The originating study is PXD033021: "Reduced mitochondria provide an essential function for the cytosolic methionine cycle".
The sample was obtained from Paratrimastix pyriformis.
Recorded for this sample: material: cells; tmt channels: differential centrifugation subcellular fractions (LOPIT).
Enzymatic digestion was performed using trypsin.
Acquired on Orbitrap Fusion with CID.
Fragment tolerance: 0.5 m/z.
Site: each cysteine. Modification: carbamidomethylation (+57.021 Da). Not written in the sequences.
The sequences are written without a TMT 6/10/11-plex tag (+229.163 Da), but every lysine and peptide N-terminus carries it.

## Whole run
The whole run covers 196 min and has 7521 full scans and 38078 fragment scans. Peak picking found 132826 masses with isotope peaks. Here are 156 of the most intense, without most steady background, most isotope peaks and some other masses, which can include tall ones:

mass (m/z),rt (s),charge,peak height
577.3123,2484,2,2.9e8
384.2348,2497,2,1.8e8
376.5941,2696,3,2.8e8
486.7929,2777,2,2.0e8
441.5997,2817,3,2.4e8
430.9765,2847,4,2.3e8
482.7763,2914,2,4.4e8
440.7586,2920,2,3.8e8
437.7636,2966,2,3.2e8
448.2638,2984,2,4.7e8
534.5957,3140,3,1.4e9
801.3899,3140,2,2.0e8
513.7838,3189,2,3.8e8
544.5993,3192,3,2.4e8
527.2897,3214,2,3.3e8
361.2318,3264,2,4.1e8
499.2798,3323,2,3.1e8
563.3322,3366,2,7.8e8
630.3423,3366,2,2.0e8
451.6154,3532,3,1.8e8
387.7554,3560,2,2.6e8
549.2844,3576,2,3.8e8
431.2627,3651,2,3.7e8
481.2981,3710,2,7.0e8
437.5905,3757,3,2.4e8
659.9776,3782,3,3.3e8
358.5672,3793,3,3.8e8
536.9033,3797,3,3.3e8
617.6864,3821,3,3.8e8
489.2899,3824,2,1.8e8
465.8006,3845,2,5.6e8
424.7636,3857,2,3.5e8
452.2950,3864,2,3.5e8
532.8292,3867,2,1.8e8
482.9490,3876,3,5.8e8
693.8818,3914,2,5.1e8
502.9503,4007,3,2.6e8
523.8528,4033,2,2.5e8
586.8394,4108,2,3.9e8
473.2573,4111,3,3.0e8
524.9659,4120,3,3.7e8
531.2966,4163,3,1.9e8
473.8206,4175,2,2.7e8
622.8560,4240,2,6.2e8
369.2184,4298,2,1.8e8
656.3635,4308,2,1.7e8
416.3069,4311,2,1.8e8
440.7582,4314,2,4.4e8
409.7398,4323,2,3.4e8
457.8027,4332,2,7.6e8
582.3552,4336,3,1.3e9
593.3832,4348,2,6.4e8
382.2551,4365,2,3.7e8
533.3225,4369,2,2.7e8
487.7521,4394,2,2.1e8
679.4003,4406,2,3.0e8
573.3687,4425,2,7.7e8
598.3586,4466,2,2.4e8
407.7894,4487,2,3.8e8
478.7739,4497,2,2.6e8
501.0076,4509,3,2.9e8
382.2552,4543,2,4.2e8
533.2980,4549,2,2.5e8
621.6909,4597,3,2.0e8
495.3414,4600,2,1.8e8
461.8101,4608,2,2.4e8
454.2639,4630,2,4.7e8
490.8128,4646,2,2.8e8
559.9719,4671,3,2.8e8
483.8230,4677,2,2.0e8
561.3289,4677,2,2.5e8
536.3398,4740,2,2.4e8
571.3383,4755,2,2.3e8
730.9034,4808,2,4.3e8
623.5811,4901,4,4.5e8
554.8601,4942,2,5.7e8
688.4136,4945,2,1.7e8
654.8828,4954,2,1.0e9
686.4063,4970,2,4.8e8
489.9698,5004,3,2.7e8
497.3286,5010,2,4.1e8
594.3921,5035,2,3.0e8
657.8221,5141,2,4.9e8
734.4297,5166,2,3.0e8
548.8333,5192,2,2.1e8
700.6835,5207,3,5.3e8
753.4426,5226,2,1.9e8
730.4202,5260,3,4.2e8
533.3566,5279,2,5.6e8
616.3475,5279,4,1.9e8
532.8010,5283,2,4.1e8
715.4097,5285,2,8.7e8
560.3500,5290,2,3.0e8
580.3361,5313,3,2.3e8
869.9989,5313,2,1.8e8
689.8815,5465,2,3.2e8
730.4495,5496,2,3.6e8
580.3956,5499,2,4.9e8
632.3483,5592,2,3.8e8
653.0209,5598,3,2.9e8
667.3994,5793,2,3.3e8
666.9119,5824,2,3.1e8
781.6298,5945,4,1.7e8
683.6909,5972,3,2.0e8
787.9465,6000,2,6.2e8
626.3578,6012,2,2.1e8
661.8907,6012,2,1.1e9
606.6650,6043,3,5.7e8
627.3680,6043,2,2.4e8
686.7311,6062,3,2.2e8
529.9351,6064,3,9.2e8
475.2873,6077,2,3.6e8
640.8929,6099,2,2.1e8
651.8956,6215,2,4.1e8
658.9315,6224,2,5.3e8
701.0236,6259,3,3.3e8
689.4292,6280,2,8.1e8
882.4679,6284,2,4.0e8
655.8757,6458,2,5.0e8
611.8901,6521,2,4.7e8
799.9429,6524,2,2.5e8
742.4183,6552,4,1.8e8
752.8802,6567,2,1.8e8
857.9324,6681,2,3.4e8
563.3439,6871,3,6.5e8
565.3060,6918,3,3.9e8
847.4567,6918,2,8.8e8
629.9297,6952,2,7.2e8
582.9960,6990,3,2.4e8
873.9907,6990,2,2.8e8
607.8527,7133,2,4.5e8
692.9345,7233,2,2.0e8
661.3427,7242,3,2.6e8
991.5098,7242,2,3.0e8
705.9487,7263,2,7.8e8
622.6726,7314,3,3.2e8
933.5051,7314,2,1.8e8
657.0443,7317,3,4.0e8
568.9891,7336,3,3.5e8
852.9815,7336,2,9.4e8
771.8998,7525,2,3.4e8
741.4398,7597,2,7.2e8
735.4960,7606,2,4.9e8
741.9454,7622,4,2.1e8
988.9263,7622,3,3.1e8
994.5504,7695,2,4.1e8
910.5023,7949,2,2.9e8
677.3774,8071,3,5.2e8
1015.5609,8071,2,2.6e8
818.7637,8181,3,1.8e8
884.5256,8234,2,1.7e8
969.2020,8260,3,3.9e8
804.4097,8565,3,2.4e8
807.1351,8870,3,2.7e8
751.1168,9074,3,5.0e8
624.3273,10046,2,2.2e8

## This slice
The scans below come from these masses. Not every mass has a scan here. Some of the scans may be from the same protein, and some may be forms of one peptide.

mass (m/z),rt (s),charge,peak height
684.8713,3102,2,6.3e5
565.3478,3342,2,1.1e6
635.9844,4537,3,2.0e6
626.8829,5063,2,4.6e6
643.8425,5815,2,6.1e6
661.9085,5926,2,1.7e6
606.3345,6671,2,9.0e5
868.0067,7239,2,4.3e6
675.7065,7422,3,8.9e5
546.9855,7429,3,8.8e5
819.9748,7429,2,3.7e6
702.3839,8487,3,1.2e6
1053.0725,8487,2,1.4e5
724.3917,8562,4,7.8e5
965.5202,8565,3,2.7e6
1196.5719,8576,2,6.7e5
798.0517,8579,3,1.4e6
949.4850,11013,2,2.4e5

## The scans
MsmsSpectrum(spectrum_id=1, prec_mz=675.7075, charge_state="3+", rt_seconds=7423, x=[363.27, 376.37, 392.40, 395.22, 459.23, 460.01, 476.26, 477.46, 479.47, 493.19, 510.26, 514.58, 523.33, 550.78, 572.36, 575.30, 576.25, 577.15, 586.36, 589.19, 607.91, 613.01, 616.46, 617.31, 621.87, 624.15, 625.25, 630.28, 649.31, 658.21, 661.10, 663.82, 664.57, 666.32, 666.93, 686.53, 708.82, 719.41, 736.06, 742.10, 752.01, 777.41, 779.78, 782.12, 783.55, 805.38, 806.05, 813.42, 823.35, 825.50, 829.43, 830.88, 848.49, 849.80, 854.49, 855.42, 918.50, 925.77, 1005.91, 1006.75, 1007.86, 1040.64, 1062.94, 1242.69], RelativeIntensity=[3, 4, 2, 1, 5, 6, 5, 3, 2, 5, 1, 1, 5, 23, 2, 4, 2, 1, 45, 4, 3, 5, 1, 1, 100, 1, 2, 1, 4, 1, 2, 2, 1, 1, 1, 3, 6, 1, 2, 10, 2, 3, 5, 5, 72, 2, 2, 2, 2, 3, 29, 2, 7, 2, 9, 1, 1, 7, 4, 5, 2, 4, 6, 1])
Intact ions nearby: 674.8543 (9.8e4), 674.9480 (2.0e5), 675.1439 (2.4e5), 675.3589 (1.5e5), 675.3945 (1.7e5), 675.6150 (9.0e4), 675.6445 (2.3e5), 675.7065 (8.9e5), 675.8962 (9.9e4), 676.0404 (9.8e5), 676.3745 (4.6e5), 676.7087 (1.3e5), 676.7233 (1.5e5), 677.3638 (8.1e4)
Best candidate: VVAMFAHDAAPYFK
Confidence in the match: 99%
Other contenders: none in contention
Protein: RAD50-interacting protein 1 (PAPYR_4774, A0ABQ8UML3)
Peak identities: 376.37 -> y1, 523.33 -> y2, 550.78 -> b8^2, 586.36 -> b9^2, 621.87 -> b10^2, 686.53 -> y3, 752.01 -> b12^2, 777.41 -> b5, 783.55 -> y4, 825.50 -> b13^2, 848.49 -> b6, 854.49 -> y5, 855.42 -> y5 M+1, 925.77 -> y6, 1040.64 -> y7

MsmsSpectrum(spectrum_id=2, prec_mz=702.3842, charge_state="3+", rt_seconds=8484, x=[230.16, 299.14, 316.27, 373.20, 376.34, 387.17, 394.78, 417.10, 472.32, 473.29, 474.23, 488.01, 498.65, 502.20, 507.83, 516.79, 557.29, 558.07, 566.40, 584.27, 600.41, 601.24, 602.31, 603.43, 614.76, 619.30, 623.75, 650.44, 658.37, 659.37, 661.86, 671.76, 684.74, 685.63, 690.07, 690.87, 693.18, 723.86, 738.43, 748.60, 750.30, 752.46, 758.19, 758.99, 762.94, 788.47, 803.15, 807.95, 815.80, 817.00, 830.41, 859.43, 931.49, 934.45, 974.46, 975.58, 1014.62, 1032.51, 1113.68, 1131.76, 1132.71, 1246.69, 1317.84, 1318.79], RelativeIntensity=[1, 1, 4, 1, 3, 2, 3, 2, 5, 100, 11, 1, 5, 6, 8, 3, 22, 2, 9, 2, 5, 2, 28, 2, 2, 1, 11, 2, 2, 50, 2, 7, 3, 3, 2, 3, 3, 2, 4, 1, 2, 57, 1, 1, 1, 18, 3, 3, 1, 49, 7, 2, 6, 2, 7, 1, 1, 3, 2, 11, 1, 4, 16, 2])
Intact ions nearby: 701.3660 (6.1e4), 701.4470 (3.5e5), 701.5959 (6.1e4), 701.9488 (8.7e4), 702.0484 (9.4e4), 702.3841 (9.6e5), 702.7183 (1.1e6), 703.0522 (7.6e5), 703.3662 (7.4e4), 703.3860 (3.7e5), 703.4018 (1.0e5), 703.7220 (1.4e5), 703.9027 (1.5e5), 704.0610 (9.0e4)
Best candidate: LQEVMTTVDAWEPK
Confidence in the match: 99%
Other contenders: none in contention
Protein: RAD50-interacting protein 1 (PAPYR_4774, A0ABQ8UML3)
Peak identities: 376.34 -> y1, 394.78 -> y4^2, 473.29 -> y2, 474.23 -> y2 M+1, 507.83 -> b7-H2O^2, 516.79 -> b7^2, 557.29 -> b8-H2O^2, 566.40 -> b8^2, 584.27 -> y3-H2O, 600.41 -> b3, 601.24 -> b3 M+1, 602.31 -> y3, 603.43 -> y3 M+1, 623.75 -> b9^2, 659.37 -> b10^2, 752.46 -> b11^2, 788.47 -> y4, 807.95 -> b12-H2O^2, 817.00 -> b12^2, 830.41 -> b5, 931.49 -> b6, 974.46 -> y6, 975.58 -> y6 M+1, 1032.51 -> b7, 1131.76 -> b8, 1132.71 -> b8 M+1, 1246.69 -> b9, 1317.84 -> b10, 1318.79 -> b10 M+1

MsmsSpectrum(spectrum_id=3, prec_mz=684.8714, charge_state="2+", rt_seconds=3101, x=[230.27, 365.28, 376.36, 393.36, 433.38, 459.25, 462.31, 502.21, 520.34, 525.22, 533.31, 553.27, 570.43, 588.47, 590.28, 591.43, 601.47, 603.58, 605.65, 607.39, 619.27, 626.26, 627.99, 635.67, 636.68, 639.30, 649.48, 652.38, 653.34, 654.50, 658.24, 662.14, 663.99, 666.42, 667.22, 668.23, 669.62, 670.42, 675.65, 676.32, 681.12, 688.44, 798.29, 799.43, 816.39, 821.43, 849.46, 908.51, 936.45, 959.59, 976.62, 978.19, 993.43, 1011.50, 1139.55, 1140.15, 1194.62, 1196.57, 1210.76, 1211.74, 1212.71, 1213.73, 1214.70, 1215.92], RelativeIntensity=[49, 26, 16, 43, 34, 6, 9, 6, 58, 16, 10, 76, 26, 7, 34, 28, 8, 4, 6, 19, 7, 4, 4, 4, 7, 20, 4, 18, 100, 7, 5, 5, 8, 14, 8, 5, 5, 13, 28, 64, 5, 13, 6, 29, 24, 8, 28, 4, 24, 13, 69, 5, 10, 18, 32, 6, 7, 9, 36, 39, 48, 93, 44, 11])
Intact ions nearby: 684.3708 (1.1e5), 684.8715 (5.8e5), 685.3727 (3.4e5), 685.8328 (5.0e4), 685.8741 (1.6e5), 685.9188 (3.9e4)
Best candidate: YCQPASGK
Confidence in the match: 99%
Other contenders: none in contention
Protein: Twinfilin (PAPYR_4858, A0ABQ8UPP7)
Peak identities: 365.28 -> a1, 376.36 -> y1, 393.36 -> b1, 433.38 -> y2, 520.34 -> y3, 525.22 -> a2, 553.27 -> b2, 591.43 -> y4, 653.34 -> a3, 670.42 -> y5-H2O, 676.32 -> precursor-H2O^2, 688.44 -> y5, 799.43 -> y6-NH3, 816.39 -> y6, 821.43 -> a5, 849.46 -> b5, 908.51 -> a6, 936.45 -> b6, 959.59 -> y7-NH3, 976.62 -> y7, 993.43 -> b7

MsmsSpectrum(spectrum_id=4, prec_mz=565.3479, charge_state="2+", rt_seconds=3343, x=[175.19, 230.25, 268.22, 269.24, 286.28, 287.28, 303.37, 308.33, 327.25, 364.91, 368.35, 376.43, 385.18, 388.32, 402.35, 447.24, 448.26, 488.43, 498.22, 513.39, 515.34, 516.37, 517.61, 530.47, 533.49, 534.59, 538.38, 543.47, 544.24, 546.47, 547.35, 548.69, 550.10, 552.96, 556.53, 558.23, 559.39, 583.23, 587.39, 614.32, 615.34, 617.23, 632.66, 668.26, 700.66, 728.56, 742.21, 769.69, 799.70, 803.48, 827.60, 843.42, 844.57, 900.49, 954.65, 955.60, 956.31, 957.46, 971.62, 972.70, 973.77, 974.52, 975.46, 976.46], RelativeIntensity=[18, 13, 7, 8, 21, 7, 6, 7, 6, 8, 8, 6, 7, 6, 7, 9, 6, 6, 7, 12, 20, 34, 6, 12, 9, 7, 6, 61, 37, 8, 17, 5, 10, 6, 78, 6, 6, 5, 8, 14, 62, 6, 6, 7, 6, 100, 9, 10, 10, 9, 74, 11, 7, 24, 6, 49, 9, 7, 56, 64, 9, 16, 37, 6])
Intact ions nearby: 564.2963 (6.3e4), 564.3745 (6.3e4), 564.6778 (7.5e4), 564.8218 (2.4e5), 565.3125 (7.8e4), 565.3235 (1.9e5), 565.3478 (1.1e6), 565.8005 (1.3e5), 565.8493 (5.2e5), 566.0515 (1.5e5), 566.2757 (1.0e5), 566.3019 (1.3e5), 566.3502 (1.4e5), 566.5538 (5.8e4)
Best candidate: GTQVLVQR
Confidence in the match: 99%
Other contenders: none in contention
Protein: RAD50-interacting protein 1 (PAPYR_4774, A0ABQ8UML3)
Peak identities: 175.19 -> y1, 286.28 -> y2-NH3, 303.37 -> y2, 385.18 -> y3-NH3, 388.32 -> b2, 402.35 -> y3, 488.43 -> a3, 515.34 -> y4, 516.37 -> b3, 556.53 -> precursor-H2O^2, 587.39 -> a4, 614.32 -> y5, 615.34 -> b4, 728.56 -> b5, 827.60 -> b6, 843.42 -> y7, 844.57 -> y7 M+1, 955.60 -> b7

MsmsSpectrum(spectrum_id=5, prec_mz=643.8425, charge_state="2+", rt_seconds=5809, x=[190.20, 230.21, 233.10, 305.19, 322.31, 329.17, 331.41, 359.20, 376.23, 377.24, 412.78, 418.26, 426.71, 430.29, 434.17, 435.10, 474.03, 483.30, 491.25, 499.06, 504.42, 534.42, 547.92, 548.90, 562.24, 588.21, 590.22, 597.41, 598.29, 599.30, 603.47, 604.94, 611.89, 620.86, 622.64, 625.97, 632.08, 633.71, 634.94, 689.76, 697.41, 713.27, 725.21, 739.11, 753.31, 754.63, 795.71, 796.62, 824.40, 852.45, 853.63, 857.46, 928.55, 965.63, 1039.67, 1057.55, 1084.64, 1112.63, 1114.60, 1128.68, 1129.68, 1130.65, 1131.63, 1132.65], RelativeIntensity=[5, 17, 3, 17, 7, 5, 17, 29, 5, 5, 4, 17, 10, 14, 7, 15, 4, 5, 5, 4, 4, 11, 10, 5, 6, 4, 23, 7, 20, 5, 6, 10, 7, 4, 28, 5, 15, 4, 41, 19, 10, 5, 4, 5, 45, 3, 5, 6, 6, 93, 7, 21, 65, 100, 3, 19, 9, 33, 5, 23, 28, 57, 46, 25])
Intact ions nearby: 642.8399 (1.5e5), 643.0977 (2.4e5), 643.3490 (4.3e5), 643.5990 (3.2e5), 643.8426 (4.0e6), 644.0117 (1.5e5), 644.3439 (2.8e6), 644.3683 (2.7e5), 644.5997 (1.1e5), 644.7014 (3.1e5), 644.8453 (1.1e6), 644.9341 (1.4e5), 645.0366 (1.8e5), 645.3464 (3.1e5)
Best candidate: EACYVLFR
Confidence in the match: 99%
Other contenders: none in contention
Protein: Twinfilin (PAPYR_4858, A0ABQ8UPP7)
Peak identities: 305.19 -> y2-NH3, 322.31 -> y2, 359.20 -> b1, 418.26 -> y3-NH3, 430.29 -> b2, 534.42 -> y4, 562.24 -> a3, 590.22 -> b3, 634.94 -> precursor-H2O^2, 697.41 -> y5, 753.31 -> b4, 852.45 -> b5, 853.63 -> b5 M+1, 857.46 -> y6, 928.55 -> y7, 965.63 -> b6, 1084.64 -> a7, 1112.63 -> b7

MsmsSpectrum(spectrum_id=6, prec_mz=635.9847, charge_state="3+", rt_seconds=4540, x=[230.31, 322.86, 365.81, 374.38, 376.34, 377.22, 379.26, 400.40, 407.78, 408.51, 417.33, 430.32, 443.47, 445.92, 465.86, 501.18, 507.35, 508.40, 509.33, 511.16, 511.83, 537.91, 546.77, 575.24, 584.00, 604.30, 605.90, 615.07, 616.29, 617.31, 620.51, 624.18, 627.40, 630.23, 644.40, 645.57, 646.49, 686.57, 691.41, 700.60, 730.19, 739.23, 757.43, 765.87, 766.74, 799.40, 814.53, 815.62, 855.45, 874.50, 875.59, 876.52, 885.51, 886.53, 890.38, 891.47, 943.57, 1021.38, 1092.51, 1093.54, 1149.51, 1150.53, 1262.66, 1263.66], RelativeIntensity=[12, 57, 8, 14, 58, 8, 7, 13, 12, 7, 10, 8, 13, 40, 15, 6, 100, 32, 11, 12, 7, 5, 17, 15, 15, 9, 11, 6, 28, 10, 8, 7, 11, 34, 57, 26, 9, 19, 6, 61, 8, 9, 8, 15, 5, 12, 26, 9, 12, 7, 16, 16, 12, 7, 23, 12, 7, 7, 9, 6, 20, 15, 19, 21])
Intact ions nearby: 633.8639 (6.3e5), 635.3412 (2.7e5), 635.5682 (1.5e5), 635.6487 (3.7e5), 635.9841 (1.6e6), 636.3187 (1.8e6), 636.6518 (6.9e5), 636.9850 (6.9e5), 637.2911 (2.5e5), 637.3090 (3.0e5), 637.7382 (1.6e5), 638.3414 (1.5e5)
Best candidate: AEADNCMAGLHMK
Confidence in the match: 99%
Other contenders: none in contention
Protein: RNA-binding protein BRN1 (PAPYR_11762, A0ABQ8U4S7)
Peak identities: 322.86 -> y3^2, 365.81 -> b5^2, 376.34 -> y1, 377.22 -> y1 M+1, 379.26 -> y4^2, 407.78 -> y5^2, 430.32 -> b2, 443.47 -> y6^2, 445.92 -> b6^2, 501.18 -> b3, 507.35 -> y2, 508.40 -> y2 M+1, 511.16 -> b7^2, 537.91 -> b8-H2O^2, 546.77 -> b8^2, 575.24 -> b9^2, 616.29 -> b4, 617.31 -> b4 M+1, 627.40 -> y3-NH3, 630.23 -> precursor-H2O^3, 644.40 -> y3, 645.57 -> y3 M+1, 691.41 -> b11-H2O^2, 700.60 -> b11^2, 739.23 -> y11^2, 765.87 -> b12^2, 814.53 -> y5, 815.62 -> y5 M+1, 885.51 -> y6, 886.53 -> y6 M+1, 890.38 -> b6, 891.47 -> b6 M+1, 1021.38 -> b7, 1092.51 -> b8, 1093.54 -> b8 M+1, 1149.51 -> b9, 1150.53 -> b9 M+1, 1262.66 -> b10

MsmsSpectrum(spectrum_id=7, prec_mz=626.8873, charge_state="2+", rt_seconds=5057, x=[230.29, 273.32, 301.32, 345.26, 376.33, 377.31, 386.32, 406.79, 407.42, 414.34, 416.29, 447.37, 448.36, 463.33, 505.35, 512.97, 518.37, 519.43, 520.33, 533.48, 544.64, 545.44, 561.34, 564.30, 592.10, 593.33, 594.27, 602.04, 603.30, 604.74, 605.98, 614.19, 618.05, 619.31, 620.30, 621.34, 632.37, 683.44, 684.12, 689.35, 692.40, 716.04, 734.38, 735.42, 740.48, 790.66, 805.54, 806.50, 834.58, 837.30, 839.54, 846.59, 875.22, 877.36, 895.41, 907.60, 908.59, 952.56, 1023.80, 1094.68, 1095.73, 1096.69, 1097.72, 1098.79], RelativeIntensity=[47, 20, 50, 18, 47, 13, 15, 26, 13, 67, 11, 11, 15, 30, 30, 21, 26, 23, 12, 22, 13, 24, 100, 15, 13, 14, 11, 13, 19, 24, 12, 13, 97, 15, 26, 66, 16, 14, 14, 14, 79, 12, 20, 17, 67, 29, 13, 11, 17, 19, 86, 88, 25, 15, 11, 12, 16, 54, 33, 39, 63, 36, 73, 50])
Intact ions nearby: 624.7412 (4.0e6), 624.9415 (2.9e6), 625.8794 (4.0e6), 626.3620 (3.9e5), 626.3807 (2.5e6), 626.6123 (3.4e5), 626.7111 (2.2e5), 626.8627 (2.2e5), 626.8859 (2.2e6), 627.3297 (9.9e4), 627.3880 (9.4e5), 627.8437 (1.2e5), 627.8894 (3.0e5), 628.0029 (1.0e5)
Best candidate: ALFAGTSK
Confidence in the match: 99%
Other contenders: none in contention
Protein: Flagellar associated protein (PAPYR_4314, A0ABQ8UMR4)
Peak identities: 273.32 -> a1, 301.32 -> b1, 376.33 -> y1, 377.31 -> y1 M+1, 386.32 -> a2, 414.34 -> b2, 463.33 -> y2, 533.48 -> a3, 561.34 -> b3, 564.30 -> y3, 618.05 -> precursor-H2O^2, 621.34 -> y4, 632.37 -> b4, 689.35 -> b5, 692.40 -> y5, 839.54 -> y6, 952.56 -> y7

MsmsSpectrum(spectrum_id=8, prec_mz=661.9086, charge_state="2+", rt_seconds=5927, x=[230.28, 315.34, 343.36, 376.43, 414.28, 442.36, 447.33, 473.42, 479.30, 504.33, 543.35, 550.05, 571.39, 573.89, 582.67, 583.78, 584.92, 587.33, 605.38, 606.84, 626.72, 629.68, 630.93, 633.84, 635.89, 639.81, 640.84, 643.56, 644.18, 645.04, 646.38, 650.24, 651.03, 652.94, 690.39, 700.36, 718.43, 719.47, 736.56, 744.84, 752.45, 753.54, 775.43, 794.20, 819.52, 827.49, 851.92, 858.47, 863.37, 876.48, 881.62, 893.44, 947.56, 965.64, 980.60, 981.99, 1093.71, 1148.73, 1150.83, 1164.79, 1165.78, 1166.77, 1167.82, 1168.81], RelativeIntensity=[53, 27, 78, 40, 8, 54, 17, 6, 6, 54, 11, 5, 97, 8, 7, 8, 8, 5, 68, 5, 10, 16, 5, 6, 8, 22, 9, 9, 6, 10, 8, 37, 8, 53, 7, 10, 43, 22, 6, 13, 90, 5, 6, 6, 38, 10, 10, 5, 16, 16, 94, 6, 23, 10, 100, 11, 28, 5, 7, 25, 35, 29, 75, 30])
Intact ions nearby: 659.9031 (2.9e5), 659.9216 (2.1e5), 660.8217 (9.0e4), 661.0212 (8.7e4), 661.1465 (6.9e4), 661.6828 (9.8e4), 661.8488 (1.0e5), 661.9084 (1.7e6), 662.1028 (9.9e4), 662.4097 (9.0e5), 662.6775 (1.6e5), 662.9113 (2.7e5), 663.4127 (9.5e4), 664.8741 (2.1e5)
Best candidate: LVEFTGAK
Confidence in the match: 99%
Other contenders: none in contention
Protein: K+ channel tetramerization subfamily protein (PAPYR_6310, A0ABQ8UHZ4)
Peak identities: 315.34 -> a1, 343.36 -> b1, 376.43 -> y1, 414.28 -> a2, 442.36 -> b2, 447.33 -> y2, 504.33 -> y3, 543.35 -> a3, 571.39 -> b3, 587.33 -> y4-H2O, 605.38 -> y4, 652.94 -> precursor-H2O^2, 690.39 -> a4, 700.36 -> b4-H2O, 718.43 -> b4, 719.47 -> b4 M+1, 752.45 -> y5, 753.54 -> y5 M+1, 819.52 -> b5, 858.47 -> b6-H2O, 876.48 -> b6, 881.62 -> y6, 947.56 -> b7, 980.60 -> y7

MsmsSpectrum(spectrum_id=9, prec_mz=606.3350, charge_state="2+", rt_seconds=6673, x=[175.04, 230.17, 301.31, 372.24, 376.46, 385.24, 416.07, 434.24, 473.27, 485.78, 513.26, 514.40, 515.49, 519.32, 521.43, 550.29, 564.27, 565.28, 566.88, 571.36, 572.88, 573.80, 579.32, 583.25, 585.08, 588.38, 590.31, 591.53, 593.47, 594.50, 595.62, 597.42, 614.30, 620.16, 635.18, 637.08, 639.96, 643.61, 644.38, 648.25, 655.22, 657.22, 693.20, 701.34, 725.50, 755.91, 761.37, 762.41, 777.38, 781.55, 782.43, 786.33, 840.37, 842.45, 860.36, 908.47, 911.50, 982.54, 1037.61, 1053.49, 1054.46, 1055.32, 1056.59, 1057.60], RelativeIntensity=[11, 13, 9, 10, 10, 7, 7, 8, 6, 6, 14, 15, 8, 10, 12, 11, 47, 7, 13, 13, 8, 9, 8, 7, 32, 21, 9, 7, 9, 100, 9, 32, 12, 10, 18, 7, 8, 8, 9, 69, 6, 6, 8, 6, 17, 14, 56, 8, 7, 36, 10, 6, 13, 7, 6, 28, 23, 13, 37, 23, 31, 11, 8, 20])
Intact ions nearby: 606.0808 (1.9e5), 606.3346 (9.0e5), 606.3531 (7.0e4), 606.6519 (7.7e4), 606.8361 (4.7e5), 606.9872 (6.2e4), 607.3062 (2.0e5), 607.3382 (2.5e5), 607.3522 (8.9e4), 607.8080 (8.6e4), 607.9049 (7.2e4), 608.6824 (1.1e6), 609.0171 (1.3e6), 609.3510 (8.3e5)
Best candidate: AAFELFER
Confidence in the match: 99%
Other contenders: none in contention
Protein: RAD50-interacting protein 1 (PAPYR_4774, A0ABQ8UML3)
Peak identities: 175.04 -> y1, 301.31 -> b1, 372.24 -> b2, 434.24 -> y3-NH3, 519.32 -> b3, 564.27 -> y4, 565.28 -> y4 M+1, 597.42 -> precursor-H2O^2, 648.25 -> b4, 693.20 -> y5, 761.37 -> b5, 762.41 -> b5 M+1, 840.37 -> y6, 908.47 -> b6, 911.50 -> y7, 1037.61 -> b7

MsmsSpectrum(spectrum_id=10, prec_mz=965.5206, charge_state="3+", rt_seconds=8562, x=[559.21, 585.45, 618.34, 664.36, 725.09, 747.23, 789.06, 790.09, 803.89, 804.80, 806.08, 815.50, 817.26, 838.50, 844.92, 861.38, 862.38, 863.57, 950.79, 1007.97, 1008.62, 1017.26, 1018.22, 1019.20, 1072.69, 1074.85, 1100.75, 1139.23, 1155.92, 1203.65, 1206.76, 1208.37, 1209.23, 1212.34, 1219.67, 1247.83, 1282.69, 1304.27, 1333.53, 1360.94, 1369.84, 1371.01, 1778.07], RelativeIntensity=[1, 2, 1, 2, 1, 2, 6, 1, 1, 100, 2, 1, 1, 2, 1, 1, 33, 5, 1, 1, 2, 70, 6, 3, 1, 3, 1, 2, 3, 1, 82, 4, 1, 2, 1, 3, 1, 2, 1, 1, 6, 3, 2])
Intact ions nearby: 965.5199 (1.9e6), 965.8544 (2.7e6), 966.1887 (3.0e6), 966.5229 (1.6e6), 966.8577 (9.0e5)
Best candidate: TASEEDVRPVFSQFGSITEIAIIR
Confidence in the match: 99%
Other contenders: none in contention
Protein: RNA-binding protein BRN1 (PAPYR_11762, A0ABQ8U4S7)
Peak identities: 585.45 -> y5, 862.38 -> b6, 863.57 -> b6 M+1, 1017.26 -> y18^2, 1074.85 -> y19^2, 1155.92 -> b19^2

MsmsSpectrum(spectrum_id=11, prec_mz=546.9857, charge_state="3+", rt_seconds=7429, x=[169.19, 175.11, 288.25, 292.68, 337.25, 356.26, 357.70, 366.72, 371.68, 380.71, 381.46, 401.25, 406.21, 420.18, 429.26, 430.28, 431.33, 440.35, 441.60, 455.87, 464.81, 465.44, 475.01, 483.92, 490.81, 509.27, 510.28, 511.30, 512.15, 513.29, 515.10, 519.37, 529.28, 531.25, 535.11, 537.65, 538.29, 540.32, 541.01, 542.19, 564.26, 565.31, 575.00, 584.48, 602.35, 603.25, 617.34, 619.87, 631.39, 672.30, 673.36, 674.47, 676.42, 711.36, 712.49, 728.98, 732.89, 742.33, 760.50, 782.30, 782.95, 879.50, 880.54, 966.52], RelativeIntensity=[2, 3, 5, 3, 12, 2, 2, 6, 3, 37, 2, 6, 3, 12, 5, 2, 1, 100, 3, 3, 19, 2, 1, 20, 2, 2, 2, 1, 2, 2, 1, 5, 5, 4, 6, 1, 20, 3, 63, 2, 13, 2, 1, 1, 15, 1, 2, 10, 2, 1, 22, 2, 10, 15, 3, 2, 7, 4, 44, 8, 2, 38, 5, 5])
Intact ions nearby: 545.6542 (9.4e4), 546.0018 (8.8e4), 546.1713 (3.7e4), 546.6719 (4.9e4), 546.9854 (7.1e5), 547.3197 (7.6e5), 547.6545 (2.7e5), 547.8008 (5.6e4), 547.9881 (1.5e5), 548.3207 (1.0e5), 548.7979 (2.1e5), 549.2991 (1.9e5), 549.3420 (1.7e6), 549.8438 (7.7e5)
Best candidate: TVTAASPAFYLLR
Confidence in the match: 99%
Other contenders: none in contention
Protein: Twinfilin (PAPYR_4858, A0ABQ8UPP7)
Peak identities: 175.11 -> y1, 288.25 -> y2, 337.25 -> b5^2, 371.68 -> b6-H2O^2, 380.71 -> b6^2, 401.25 -> y3, 420.18 -> b7-H2O^2, 429.26 -> b7^2, 440.35 -> y7^2, 455.87 -> b8-H2O^2, 464.81 -> b8^2, 483.92 -> y8^2, 510.28 -> y9-H2O^2, 519.37 -> y9^2, 529.28 -> b9-H2O^2, 531.25 -> b3, 538.29 -> b9^2, 541.01 -> precursor-H2O^3, 564.26 -> y4, 565.31 -> y4 M+1, 602.35 -> b4, 603.25 -> b4 M+1, 619.87 -> b10^2, 673.36 -> b5, 674.47 -> b5 M+1, 676.42 -> b11^2, 711.36 -> y5, 712.49 -> y5 M+1, 732.89 -> b12^2, 760.50 -> b6, 782.30 -> y6, 879.50 -> y7, 880.54 -> y7 M+1, 966.52 -> y8

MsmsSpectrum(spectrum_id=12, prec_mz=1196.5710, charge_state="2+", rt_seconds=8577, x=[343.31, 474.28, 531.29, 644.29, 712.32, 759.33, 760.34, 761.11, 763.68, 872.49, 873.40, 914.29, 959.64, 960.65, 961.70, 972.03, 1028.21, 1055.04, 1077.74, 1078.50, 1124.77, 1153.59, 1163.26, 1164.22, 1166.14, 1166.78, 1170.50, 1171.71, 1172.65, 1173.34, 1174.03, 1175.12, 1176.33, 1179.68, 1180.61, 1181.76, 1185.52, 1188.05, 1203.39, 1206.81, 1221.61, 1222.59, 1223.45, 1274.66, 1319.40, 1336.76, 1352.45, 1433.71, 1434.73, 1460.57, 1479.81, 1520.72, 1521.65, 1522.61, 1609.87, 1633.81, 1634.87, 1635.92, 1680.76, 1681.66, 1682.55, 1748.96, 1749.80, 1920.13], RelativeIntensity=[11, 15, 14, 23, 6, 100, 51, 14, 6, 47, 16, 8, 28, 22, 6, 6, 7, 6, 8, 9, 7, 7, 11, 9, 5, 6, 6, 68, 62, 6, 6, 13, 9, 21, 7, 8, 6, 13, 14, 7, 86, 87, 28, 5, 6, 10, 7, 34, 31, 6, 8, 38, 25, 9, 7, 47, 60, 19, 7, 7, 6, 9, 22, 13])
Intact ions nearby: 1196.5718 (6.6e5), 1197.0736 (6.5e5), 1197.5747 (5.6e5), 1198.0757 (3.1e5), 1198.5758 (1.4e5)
Best candidate: IMGLDISPDGSYMATSSFDR
Confidence in the match: 99%
Other contenders: none in contention
Protein: U4/U6 small nuclear ribonucleoprotein Prp4 (PAPYR_13275, A0ABQ8U0H8)
Peak identities: 343.31 -> b1, 474.28 -> b2, 531.29 -> b3, 644.29 -> b4, 712.32 -> y6, 759.33 -> b5, 760.34 -> b5 M+1, 872.49 -> b6, 873.40 -> b6 M+1, 914.29 -> y8, 959.64 -> b7, 1077.74 -> y9, 1153.59 -> b9-H2O, 1171.71 -> b9, 1172.65 -> b9 M+1, 1221.61 -> y11, 1336.76 -> y12, 1433.71 -> y13, 1434.73 -> y13 M+1, 1520.72 -> y14, 1521.65 -> y14 M+1, 1609.87 -> b13, 1633.81 -> y15, 1680.76 -> b14, 1681.66 -> b14 M+1, 1748.96 -> y16

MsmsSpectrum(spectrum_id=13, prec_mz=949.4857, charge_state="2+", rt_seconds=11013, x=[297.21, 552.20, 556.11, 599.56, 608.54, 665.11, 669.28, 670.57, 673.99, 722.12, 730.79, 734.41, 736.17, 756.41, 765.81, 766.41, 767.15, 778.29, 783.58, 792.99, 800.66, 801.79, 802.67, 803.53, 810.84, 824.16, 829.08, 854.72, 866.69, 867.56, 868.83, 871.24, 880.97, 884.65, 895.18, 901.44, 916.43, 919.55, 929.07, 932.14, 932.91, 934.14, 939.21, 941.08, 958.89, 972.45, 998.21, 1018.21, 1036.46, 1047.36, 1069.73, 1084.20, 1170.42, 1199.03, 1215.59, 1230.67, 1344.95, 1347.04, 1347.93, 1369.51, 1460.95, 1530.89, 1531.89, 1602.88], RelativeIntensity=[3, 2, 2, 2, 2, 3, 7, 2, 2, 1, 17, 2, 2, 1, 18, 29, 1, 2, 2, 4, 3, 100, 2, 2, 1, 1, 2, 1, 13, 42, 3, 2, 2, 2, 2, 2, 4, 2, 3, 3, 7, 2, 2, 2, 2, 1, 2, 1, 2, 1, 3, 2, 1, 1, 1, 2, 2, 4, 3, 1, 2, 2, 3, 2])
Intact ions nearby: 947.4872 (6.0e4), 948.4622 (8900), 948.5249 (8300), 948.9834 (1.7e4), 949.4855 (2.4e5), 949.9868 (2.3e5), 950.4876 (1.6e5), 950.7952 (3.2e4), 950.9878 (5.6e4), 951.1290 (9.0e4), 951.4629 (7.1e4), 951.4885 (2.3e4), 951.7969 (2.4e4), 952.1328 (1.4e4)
Best candidate: NVLLSQEDSMLAAMF
Confidence in the match: 99%
Other contenders: none in contention
Protein: K+ channel tetramerization subfamily protein (PAPYR_6310, A0ABQ8UHZ4)
Peak identities: 297.21 -> y2, 669.28 -> b4, 866.69 -> b6-H2O, 867.56 -> b6-NH3, 884.65 -> b6, 1530.89 -> b12

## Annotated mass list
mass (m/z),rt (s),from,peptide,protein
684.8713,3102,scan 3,YCQPASGK,Twinfilin (A0ABQ8UPP7)
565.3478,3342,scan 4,GTQVLVQR,RAD50-interacting protein 1 (A0ABQ8UML3)
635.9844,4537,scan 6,AEADNCMAGLHMK,RNA-binding protein BRN1 (A0ABQ8U4S7)
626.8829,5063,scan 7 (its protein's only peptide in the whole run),ALFAGTSK,Flagellar associated protein (A0ABQ8UMR4) (rests on one peptide)
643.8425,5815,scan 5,EACYVLFR,Twinfilin (A0ABQ8UPP7)
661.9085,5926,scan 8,LVEFTGAK,K+ channel tetramerization subfamily protein (A0ABQ8UHZ4)
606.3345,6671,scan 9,AAFELFER,RAD50-interacting protein 1 (A0ABQ8UML3)
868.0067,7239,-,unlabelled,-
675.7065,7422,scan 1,VVAMFAHDAAPYFK,RAD50-interacting protein 1 (A0ABQ8UML3)
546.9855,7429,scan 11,TVTAASPAFYLLR,Twinfilin (A0ABQ8UPP7)
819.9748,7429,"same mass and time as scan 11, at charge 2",TVTAASPAFYLLR,Twinfilin (A0ABQ8UPP7)
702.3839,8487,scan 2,LQEVMTTVDAWEPK,RAD50-interacting protein 1 (A0ABQ8UML3)
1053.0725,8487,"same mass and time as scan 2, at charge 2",LQEVMTTVDAWEPK,RAD50-interacting protein 1 (A0ABQ8UML3)
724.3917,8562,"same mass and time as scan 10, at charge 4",TASEEDVRPVFSQFGSITEIAIIR,RNA-binding protein BRN1 (A0ABQ8U4S7)
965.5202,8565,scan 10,TASEEDVRPVFSQFGSITEIAIIR,RNA-binding protein BRN1 (A0ABQ8U4S7)
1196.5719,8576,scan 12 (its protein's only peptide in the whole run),IMGLDISPDGSYMATSSFDR,U4/U6 small nuclear ribonucleoprotein Prp4 (A0ABQ8U0H8) (rests on one peptide)
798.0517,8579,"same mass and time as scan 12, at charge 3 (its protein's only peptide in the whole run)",IMGLDISPDGSYMATSSFDR,U4/U6 small nuclear ribonucleoprotein Prp4 (A0ABQ8U0H8) (rests on one peptide)
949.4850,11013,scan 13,NVLLSQEDSMLAAMF,K+ channel tetramerization subfamily protein (A0ABQ8UHZ4)

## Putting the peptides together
- Scans 1, 2, 4 and 9: 4 peptides of RAD50-interacting protein 1 (PAPYR_4774, A0ABQ8UML3). These scans cover residues 165-172, 516-529 and 731-752 of its 780 residues.
- Scans 3, 5 and 11: 3 peptides of Twinfilin (PAPYR_4858, A0ABQ8UPP7). These scans cover residues 58-65 and 208-228 of its 427 residues.
- Scans 6 and 10: 2 peptides of RNA-binding protein BRN1 (PAPYR_11762, A0ABQ8U4S7). These scans cover residues 63-75 and 109-132 of its 453 residues.
- Scans 8 and 13: 2 peptides of K+ channel tetramerization subfamily protein (PAPYR_6310, A0ABQ8UHZ4). These scans cover residues 97-111 and 191-198 of its 349 residues.